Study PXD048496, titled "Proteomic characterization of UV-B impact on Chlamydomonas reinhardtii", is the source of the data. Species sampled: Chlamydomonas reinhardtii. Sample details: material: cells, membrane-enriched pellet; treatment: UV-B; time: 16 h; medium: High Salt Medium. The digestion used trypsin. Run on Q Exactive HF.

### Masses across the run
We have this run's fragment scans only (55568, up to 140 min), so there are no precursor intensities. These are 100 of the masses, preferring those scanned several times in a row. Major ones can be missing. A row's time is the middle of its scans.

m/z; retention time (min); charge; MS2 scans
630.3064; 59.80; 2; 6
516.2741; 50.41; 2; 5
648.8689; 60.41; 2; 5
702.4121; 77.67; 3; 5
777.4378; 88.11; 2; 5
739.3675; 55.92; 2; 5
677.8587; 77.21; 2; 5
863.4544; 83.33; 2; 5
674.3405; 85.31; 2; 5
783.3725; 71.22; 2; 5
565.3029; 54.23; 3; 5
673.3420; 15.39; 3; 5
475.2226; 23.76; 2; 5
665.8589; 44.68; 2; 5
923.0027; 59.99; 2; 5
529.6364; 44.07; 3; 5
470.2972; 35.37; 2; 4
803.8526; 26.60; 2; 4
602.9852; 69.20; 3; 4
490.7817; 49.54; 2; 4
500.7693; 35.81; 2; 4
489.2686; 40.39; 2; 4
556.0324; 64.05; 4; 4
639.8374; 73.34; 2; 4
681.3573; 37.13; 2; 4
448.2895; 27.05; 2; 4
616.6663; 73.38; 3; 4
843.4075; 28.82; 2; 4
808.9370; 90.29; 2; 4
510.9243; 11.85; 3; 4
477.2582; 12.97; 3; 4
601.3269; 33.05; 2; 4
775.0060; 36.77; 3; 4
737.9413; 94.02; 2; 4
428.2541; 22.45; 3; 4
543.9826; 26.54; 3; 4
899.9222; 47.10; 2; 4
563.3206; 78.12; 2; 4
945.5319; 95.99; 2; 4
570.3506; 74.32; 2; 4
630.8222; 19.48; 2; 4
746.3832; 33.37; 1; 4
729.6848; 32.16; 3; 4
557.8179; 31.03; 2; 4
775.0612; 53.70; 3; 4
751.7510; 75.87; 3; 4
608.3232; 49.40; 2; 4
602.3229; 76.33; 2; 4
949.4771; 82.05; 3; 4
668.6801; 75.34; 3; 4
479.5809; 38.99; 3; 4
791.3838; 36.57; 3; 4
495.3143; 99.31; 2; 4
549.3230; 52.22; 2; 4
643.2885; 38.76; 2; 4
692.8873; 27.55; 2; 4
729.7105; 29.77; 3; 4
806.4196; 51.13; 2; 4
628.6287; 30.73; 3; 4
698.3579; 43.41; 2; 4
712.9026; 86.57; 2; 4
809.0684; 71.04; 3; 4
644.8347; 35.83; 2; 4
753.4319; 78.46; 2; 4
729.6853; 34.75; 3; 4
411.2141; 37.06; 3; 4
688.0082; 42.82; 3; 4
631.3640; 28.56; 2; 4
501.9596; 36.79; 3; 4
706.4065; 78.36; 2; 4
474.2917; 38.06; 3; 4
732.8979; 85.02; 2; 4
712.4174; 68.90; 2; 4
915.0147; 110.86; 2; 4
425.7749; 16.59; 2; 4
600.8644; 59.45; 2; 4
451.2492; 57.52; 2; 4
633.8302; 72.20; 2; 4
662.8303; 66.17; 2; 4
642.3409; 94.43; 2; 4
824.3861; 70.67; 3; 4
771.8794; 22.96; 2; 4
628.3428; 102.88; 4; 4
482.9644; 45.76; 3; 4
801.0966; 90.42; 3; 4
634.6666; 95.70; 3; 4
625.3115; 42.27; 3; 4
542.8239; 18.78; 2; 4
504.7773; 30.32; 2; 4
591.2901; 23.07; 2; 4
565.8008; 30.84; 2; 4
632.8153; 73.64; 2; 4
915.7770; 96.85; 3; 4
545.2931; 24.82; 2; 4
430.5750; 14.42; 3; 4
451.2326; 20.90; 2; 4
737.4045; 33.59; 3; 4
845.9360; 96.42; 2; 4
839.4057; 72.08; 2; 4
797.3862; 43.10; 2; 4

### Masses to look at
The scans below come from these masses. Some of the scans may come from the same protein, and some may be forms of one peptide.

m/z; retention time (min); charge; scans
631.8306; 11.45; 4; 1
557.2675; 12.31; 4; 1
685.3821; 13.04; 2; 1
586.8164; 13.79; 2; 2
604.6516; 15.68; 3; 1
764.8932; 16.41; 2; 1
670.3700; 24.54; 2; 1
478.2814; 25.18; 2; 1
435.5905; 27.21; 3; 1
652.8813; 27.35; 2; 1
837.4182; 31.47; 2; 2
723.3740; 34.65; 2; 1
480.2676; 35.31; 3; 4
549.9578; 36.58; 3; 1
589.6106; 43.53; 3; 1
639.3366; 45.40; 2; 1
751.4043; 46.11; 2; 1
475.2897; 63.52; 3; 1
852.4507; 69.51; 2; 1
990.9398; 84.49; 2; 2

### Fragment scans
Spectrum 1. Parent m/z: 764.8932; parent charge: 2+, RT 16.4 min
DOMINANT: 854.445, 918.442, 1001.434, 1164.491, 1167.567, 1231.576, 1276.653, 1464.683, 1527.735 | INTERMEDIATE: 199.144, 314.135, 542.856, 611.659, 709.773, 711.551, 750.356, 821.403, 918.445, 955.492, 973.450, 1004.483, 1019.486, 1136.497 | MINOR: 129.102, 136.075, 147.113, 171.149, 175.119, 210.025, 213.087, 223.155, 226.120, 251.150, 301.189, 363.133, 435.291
What each peak is: 171.149 -> a2 | 175.119 -> y1 | 199.144 -> b2 | 750.356 -> y8 | 854.445 -> y10-CH4SO | 918.445 -> y10 | 955.492 -> y11-CH4SO | 1019.486 -> y11 | 1167.567 -> y13-CH4SO | 1231.576 -> y13
Candidates:
  VVVPDTPAGAM[+15.9949]SAAAR: 90%
From: Peptidase M50 domain-containing protein (CHLRE_03g144164v5, A8J375)

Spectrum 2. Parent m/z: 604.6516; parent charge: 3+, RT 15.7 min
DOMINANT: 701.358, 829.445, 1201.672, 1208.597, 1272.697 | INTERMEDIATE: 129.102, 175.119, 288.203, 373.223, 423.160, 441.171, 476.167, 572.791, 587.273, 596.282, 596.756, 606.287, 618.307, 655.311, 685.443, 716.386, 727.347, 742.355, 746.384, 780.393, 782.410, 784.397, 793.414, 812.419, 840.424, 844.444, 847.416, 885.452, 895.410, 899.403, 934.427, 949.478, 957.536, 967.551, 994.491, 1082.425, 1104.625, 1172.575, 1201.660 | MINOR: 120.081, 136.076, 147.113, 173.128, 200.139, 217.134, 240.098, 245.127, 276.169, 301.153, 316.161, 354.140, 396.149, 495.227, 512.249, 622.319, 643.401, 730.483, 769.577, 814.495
What each peak is: 120.081 -> imm F | 175.119 -> y1 | 217.134 -> int PF-CO | 240.098 -> b2 | 245.127 -> int PF | 276.169 -> int FK | 288.203 -> y2 | 301.153 -> int NSV | 354.140 -> b3 | 373.223 -> int PFK | 423.160 -> b4-H2O | 441.171 -> b4 | 587.273 -> y5-NH3 | 701.358 -> y6 | 812.419 -> y7-NH3 | 829.445 -> y7 | 957.536 -> y8 | 1104.625 -> y9 | 1201.672 -> y10 | 1272.697 -> y11
Candidates:
  [-17.0265]-QQNSVAPFKKPSNDLR: 99%
From: Desiccation-related protein PCC13-62 (CHLRE_01g033300v5, A8HQR8)

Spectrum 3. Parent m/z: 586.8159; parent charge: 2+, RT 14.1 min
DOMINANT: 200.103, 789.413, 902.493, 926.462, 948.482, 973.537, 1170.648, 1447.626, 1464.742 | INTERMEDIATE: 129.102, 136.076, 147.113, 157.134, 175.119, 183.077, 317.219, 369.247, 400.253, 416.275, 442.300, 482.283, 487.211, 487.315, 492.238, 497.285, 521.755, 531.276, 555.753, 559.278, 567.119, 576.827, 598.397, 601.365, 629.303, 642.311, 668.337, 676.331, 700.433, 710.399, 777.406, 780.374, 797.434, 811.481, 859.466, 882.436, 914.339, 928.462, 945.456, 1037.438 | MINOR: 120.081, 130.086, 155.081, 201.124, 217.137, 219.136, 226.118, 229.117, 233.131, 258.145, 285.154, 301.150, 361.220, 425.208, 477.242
What each peak is: 129.102 -> y1-H2O | 130.086 -> y1-NH3 | 147.113 -> y1 | 183.077 -> b2-NH3 | 200.103 -> b2 | 285.154 -> int VNA | 317.219 -> y3 | 487.315 -> y5 | 601.365 -> y6 | 700.433 -> y7 | 902.493 -> y9 | 973.537 -> y10
Candidates:
  AQASDVNAVGLK: 99%
From: Zeta-carotene desaturase (CHLRE_07g314150v5, A8I647)

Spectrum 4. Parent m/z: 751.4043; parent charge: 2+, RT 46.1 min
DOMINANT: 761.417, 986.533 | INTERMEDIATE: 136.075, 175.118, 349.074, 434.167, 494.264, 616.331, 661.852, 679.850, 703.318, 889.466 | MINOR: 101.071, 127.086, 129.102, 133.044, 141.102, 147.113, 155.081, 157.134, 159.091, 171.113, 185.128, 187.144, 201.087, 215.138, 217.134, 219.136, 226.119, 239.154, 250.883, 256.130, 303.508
What each peak is: 127.086 -> int GP-CO | 129.102 -> y1-H2O | 136.075 -> imm Y | 147.113 -> y1 | 155.081 -> int GP | 171.113 -> int AV | 187.144 -> a2 | 215.138 -> b2 | 226.119 -> int PGA | 256.130 -> int TGP | 494.264 -> y4 | 761.417 -> y7 | 889.466 -> y9 | 986.533 -> y10
Candidates:
  ITGPFPGAPAVSYPK: 90%
From: RING-type E3 ubiquitin transferase (CHLRE_03g173900v5, A8IE95)

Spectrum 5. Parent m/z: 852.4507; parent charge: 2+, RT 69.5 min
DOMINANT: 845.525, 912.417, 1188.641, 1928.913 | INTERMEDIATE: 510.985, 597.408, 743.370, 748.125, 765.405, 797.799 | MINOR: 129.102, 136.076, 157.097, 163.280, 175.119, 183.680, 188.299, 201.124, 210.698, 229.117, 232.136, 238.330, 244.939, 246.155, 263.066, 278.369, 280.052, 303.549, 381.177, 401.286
What each peak is: 175.119 -> y1 | 201.124 -> a2 | 229.117 -> b2 | 401.286 -> y3 | 597.408 -> y5 | 845.525 -> y7 | 1188.641 -> y10
Candidates:
  DLTSVNNDTFPVIIR: 90%
From: RING-type E3 ubiquitin transferase (CHLRE_03g173900v5, A8IE95)

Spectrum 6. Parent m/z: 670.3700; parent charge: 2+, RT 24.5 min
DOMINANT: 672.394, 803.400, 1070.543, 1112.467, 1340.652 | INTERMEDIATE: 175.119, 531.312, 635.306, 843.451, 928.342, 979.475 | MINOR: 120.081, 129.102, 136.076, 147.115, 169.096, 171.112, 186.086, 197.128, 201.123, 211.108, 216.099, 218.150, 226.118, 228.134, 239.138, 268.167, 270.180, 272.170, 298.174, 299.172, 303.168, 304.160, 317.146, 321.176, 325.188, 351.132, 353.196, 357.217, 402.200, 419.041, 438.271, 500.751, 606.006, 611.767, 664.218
What each peak is: 169.096 -> int PA | 171.112 -> b2 | 175.119 -> y1 | 197.128 -> int VP | 216.099 -> int ASG | 268.167 -> int VPA | 270.180 -> b3 | 317.146 -> int ASAS | 402.200 -> y9++ | 438.271 -> b5 | 635.306 -> y7 | 803.400 -> y9 | 1070.543 -> y12
Candidates:
  GLVPAVPASASASGR: 90%
From: Uncharacterized protein (CHLRE_03g149150v5, A0A2K3DVL4)

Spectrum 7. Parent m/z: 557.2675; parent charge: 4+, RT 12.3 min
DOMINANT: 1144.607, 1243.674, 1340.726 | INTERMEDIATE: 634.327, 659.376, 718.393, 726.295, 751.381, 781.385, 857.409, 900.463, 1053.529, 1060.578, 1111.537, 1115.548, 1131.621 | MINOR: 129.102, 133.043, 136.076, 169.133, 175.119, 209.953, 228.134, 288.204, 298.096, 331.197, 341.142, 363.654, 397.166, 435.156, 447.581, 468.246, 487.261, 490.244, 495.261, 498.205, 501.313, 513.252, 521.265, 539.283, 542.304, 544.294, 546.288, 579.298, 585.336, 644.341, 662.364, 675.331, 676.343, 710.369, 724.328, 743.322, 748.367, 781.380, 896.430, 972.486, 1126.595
What each peak is: 133.043 -> imm C(cam) | 175.119 -> y1 | 228.134 -> int GVA | 288.204 -> y2 | 298.096 -> int C[+57.0215]H | 363.654 -> b6++ | 397.166 -> b3 | 435.156 -> b7-NH3++ | 447.581 -> y12+++ | 544.294 -> y9++ | 546.288 -> y4 | 726.295 -> b6 | 1126.595 -> y10-H2O | 1144.607 -> y10 | 1243.674 -> y11 | 1340.726 -> y12
Candidates:
  VC[+57.0215]HTNNC[+57.0215]PVGVASQREELR: 99%
From: glutamate synthase (ferredoxin) (CHLRE_12g514050v5, A0A2K3D3L7)

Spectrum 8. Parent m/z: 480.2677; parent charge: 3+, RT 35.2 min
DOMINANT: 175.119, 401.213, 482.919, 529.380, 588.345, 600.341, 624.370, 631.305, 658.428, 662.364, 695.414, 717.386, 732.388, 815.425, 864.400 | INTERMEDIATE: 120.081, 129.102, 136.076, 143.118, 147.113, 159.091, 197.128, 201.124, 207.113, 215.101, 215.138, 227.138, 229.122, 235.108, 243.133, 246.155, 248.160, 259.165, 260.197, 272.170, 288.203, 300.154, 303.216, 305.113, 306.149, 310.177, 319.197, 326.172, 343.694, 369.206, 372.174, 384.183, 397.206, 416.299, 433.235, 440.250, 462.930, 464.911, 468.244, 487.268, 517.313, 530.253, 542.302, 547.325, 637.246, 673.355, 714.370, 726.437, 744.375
What each peak is: 175.119 -> y1 | 300.154 -> int DLA | 326.172 -> int PDL | 384.183 -> y3-NH3 | 397.206 -> int PDLA | 401.213 -> y3 | 440.250 -> b4 | 468.244 -> int PDLAA | 530.253 -> y4 | 624.370 -> b6 | 631.305 -> y5 | 695.414 -> b7 | 815.425 -> y7
Candidates:
  KVPDLAALTEPER: 99%
From: Uncharacterized protein (CHLRE_16g659850v5, A0A2K3CTG0)

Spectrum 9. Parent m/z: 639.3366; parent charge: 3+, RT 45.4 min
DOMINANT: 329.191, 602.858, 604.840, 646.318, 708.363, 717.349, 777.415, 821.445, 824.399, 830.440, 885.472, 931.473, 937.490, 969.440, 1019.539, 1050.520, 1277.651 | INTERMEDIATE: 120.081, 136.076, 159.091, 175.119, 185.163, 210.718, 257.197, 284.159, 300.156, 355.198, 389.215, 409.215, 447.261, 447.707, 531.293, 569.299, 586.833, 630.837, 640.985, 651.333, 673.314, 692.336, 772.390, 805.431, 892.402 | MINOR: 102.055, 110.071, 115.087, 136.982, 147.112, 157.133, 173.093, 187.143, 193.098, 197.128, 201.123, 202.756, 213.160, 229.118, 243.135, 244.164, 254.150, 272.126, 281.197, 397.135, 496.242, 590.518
What each peak is: 102.055 -> imm E | 175.119 -> y1 | 185.163 -> a2 | 213.160 -> b2 | 272.126 -> int DGV | 300.156 -> int LAD | 531.293 -> y4 | 646.318 -> y5 | 651.333 -> y12++ | 717.349 -> y6 | 805.431 -> b16-NH3++ | 830.440 -> y7 | 885.472 -> b9 | 931.473 -> y8
Candidates:
  VLDKTGDGVVTLADLENR isolated at M+1: 90%
From: EF-hand domain-containing protein (CHLRE_03g197500v5, A0A2K3DYQ5)

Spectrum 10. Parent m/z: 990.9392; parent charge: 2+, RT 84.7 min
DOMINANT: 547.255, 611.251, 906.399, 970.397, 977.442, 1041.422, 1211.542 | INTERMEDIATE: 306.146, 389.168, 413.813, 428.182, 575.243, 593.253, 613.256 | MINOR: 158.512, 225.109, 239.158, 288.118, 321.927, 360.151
What each peak is: nothing assigned
Candidates: none found

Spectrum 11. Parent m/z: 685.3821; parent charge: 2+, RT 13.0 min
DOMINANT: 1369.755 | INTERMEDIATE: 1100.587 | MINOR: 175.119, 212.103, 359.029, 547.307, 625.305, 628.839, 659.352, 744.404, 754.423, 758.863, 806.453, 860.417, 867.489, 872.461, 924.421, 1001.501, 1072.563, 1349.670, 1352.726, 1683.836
What each peak is: 175.119 -> y1 | 628.839 -> y10++ | 744.404 -> y6 | 754.423 -> b6 | 872.461 -> y7 | 1001.501 -> y8 | 1100.587 -> y9 | 1369.755 -> precursor
Candidates:
  LRVEQQIQAER: 99%
From: AAA+ ATPase domain-containing protein (CHLRE_03g144967v5, A0A2K3DV76)

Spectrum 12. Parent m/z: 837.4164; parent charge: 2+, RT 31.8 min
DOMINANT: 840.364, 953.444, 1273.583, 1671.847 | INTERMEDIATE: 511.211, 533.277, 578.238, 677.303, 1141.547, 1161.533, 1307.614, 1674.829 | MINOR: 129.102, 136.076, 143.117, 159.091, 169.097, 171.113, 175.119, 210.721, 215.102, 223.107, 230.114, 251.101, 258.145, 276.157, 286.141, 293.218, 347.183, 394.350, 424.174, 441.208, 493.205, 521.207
What each peak is: 129.102 -> y1-H2O | 143.117 -> a2 | 159.091 -> imm W | 171.113 -> b2 | 258.145 -> y2-H2O | 276.157 -> y2 | 533.277 -> y4 | 1141.547 -> b10 | 1161.533 -> y9
Candidates:
  AVTQLHQTFDWAEK: 90%
From: AAA+ ATPase domain-containing protein (CHLRE_03g144967v5, A0A2K3DV76)

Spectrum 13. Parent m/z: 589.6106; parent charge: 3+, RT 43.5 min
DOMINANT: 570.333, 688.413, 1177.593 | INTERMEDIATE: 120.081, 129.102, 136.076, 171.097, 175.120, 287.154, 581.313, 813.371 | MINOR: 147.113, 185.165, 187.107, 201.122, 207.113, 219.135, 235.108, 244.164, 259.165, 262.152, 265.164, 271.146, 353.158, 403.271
What each peak is: nothing assigned
Candidates: not identified

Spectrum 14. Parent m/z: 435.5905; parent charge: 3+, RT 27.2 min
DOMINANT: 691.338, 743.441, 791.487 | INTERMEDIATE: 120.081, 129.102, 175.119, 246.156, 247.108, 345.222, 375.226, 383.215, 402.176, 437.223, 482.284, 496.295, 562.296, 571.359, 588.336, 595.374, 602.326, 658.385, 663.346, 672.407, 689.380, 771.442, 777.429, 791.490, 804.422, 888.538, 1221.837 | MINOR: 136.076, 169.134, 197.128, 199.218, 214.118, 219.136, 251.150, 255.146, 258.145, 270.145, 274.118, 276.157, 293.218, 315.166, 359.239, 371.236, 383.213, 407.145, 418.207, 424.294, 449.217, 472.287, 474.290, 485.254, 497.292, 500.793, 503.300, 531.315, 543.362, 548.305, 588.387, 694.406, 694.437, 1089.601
What each peak is: 120.081 -> imm F | 129.102 -> y1-H2O | 258.145 -> y2-H2O | 276.157 -> y2 | 375.226 -> y3 | 474.290 -> y4 | 503.300 -> b4 | 531.315 -> y5 | 588.336 -> y6 | 689.380 -> y7
Candidates:
  LKNFLTGGVVEK: 90%
From: Elongation factor P (CHLRE_16g691000v5, A0A2K3CSJ6)
Probably co-isolated: QYQPPVIHLGR, 3+, precursor 436.58. Ions: 175.119 -> y1 | 482.284 -> y4 | 595.374 -> y5 | 694.437 -> y6 | 791.490 -> y7

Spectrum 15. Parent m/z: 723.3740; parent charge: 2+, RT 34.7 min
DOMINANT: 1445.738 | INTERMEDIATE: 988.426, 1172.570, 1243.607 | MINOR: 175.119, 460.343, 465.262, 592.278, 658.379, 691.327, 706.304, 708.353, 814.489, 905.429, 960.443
What each peak is: 175.119 -> y1 | 465.262 -> y8++ | 658.379 -> y6 | 814.489 -> y7 | 960.443 -> a8 | 988.426 -> b8 | 1172.570 -> b10 | 1445.738 -> precursor
Candidates:
  [-17.0265]-QLYEDRAELAVR: 98%
From: Uncharacterized protein (CHLRE_16g659850v5, A0A2K3CTG0)

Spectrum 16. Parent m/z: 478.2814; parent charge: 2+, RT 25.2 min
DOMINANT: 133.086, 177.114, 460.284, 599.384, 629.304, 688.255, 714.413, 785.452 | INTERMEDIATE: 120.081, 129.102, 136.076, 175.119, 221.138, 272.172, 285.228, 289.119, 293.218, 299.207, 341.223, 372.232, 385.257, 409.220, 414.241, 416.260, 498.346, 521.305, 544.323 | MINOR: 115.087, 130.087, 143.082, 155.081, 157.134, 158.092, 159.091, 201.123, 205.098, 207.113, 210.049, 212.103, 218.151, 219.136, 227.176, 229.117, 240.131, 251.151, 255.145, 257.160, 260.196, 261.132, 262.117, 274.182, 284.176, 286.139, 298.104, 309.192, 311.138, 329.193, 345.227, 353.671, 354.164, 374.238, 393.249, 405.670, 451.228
What each peak is: 158.092 -> y1-NH3 | 175.119 -> y1 | 255.145 -> y2-NH3 | 272.172 -> y2 | 286.139 -> int VAD | 385.257 -> y3 | 498.346 -> y4 | 599.384 -> y5 | 714.413 -> y6 | 785.452 -> y7
Candidates:
  AVADTLLPR: 99%
From: Uncharacterized protein (CHLRE_16g659850v5, A0A2K3CTG0)

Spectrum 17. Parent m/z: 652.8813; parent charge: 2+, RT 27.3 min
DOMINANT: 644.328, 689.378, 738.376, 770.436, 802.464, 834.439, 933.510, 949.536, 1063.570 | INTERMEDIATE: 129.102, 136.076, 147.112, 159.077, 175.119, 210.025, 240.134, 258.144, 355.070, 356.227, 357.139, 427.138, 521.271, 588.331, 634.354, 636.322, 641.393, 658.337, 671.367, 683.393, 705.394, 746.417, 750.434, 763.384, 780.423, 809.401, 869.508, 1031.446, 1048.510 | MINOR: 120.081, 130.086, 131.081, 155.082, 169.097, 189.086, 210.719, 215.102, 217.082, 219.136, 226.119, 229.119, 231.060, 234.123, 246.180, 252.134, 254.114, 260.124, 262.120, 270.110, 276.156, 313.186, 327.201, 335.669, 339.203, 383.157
Same neutral mass as scan 14, at another charge and at about the same time. The peaks in common include scan 14's y2, y6 and y7.
What each peak is: 120.081 -> imm F | 129.102 -> y1-H2O | 130.086 -> y1-NH3 | 147.112 -> y1 | 258.144 -> y2-H2O | 276.156 -> y2 | 313.186 -> int GGVV | 339.203 -> b3-NH3 | 356.227 -> b3 | 588.331 -> y6 | 671.367 -> y7-H2O | 689.378 -> y7 | 802.464 -> y8 | 949.536 -> y9 | 1063.570 -> y10
Candidates:
  LKNFLTGGVVEK: 99%
From: Elongation factor P (CHLRE_16g691000v5, A0A2K3CSJ6)

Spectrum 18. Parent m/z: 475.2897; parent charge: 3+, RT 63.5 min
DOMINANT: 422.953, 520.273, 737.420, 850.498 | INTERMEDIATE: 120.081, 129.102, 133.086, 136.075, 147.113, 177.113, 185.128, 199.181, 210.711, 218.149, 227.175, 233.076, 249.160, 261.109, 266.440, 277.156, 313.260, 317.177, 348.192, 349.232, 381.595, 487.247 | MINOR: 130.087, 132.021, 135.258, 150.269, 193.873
What each peak is: 129.102 -> y1-H2O | 130.087 -> y1-NH3 | 136.075 -> imm Y | 147.113 -> y1 | 185.128 -> int LA | 199.181 -> a2 | 218.149 -> y2 | 227.175 -> b2 | 249.160 -> int LY-CO | 277.156 -> int LY | 348.192 -> int ALY | 520.273 -> int YLDK | 737.420 -> y6 | 850.498 -> y7
Candidates:
  LLALYLDKYIAK: 90%
From: AAA+ ATPase domain-containing protein (CHLRE_03g144967v5, A0A2K3DV76)

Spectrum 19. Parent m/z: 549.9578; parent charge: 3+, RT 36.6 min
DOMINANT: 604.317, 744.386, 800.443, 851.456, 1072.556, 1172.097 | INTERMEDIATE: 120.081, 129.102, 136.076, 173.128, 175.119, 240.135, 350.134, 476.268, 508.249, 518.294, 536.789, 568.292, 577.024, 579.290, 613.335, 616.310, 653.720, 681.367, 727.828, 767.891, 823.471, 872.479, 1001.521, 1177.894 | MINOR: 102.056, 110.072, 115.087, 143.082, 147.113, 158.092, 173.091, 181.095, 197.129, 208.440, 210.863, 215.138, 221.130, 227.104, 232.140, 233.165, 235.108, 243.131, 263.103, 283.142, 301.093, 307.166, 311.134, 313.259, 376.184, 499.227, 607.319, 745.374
What each peak is: 102.056 -> imm E | 120.081 -> imm F | 158.092 -> y1-NH3 | 173.128 -> a2 | 175.119 -> y1 | 197.129 -> int LT-H2O | 215.138 -> int LT | 227.104 -> int PE | 235.108 -> int DF-CO | 243.131 -> int EL | 263.103 -> int DF | 350.134 -> int SDF | 376.184 -> int DFL | 518.294 -> y4 | 536.789 -> y9++ | 613.335 -> b11-H2O++ | 744.386 -> y6 | 767.891 -> y13++ | 872.479 -> y7 | 1001.521 -> b9 | 1072.556 -> y9
Candidates:
  LSDFLAEKPELTER: 99%
From: Uncharacterized protein (CHLRE_16g659850v5, A0A2K3CTG0)

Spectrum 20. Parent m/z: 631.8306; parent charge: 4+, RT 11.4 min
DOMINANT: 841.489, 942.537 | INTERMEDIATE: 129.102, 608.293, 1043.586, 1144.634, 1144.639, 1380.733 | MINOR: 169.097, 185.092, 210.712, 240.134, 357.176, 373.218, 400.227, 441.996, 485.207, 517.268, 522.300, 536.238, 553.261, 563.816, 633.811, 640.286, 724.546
What each peak is: 169.097 -> int PA | 185.092 -> int PS | 240.134 -> int PAA | 373.218 -> y3 | 522.300 -> y10++ | 553.261 -> int PAAPSE | 563.816 -> y11-H2O++ | 841.489 -> y8 | 942.537 -> y9 | 1043.586 -> y10 | 1144.634 -> y11
Candidates:
  IKPAAPSEEGSGGGAATTTPTAAKPTR: 60%
From: 5'-3' exonuclease domain-containing protein (CHLRE_03g205809v5, A0A2K3DZQ4), if the peptide is right

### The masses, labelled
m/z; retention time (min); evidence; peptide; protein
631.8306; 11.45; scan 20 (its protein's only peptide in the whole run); IKPAAPSEEGSGGGAATTTPTAAKPTR (uncertain); 5'-3' exonuclease domain-containing protein (A0A2K3DZQ4), if the peptide is right (rests on one peptide)
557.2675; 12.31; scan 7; VC[+57.0215]HTNNC[+57.0215]PVGVASQREELR; glutamate synthase (ferredoxin) (A0A2K3D3L7)
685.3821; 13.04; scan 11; LRVEQQIQAER; AAA+ ATPase domain-containing protein (A0A2K3DV76)
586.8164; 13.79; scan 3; AQASDVNAVGLK; Zeta-carotene desaturase (A8I647)
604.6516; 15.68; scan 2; [-17.0265]-QQNSVAPFKKPSNDLR; Desiccation-related protein PCC13-62 (A8HQR8)
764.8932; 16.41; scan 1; VVVPDTPAGAM[+15.9949]SAAAR; Peptidase M50 domain-containing protein (A8J375)
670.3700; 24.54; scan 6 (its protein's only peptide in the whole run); GLVPAVPASASASGR; Uncharacterized protein (A0A2K3DVL4) (rests on one peptide)
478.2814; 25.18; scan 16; AVADTLLPR; Uncharacterized protein (A0A2K3CTG0)
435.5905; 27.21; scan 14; LKNFLTGGVVEK; Elongation factor P (A0A2K3CSJ6)
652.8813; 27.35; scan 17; LKNFLTGGVVEK; Elongation factor P (A0A2K3CSJ6)
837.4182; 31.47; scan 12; AVTQLHQTFDWAEK; AAA+ ATPase domain-containing protein (A0A2K3DV76)
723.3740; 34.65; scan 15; [-17.0265]-QLYEDRAELAVR; Uncharacterized protein (A0A2K3CTG0)
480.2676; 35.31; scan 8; KVPDLAALTEPER; Uncharacterized protein (A0A2K3CTG0)
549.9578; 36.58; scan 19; LSDFLAEKPELTER; Uncharacterized protein (A0A2K3CTG0)
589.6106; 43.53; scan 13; unknown; -
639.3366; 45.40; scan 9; VLDKTGDGVVTLADLENR isolated at M+1; EF-hand domain-containing protein (A0A2K3DYQ5)
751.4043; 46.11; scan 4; ITGPFPGAPAVSYPK; RING-type E3 ubiquitin transferase (A8IE95)
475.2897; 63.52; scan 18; LLALYLDKYIAK; AAA+ ATPase domain-containing protein (A0A2K3DV76)
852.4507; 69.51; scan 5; DLTSVNNDTFPVIIR; RING-type E3 ubiquitin transferase (A8IE95)
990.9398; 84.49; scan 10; unknown; -

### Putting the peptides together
- Scans 4 and 5: 2 peptides of RING-type E3 ubiquitin transferase (CHLRE_03g173900v5, A8IE95). These scans cover residues 159-173 and 199-213 of its 368 residues.
- Scans 8, 15, 16 and 19: 4 peptides of Uncharacterized protein (CHLRE_16g659850v5, A0A2K3CTG0). These scans cover residues 63-75, 135-146 and 167-189 of its 246 residues.
- Scans 11, 12 and 18: 3 peptides of AAA+ ATPase domain-containing protein (CHLRE_03g144967v5, A0A2K3DV76). These scans cover residues 167-177, 394-407 and 489-500 of its 621 residues.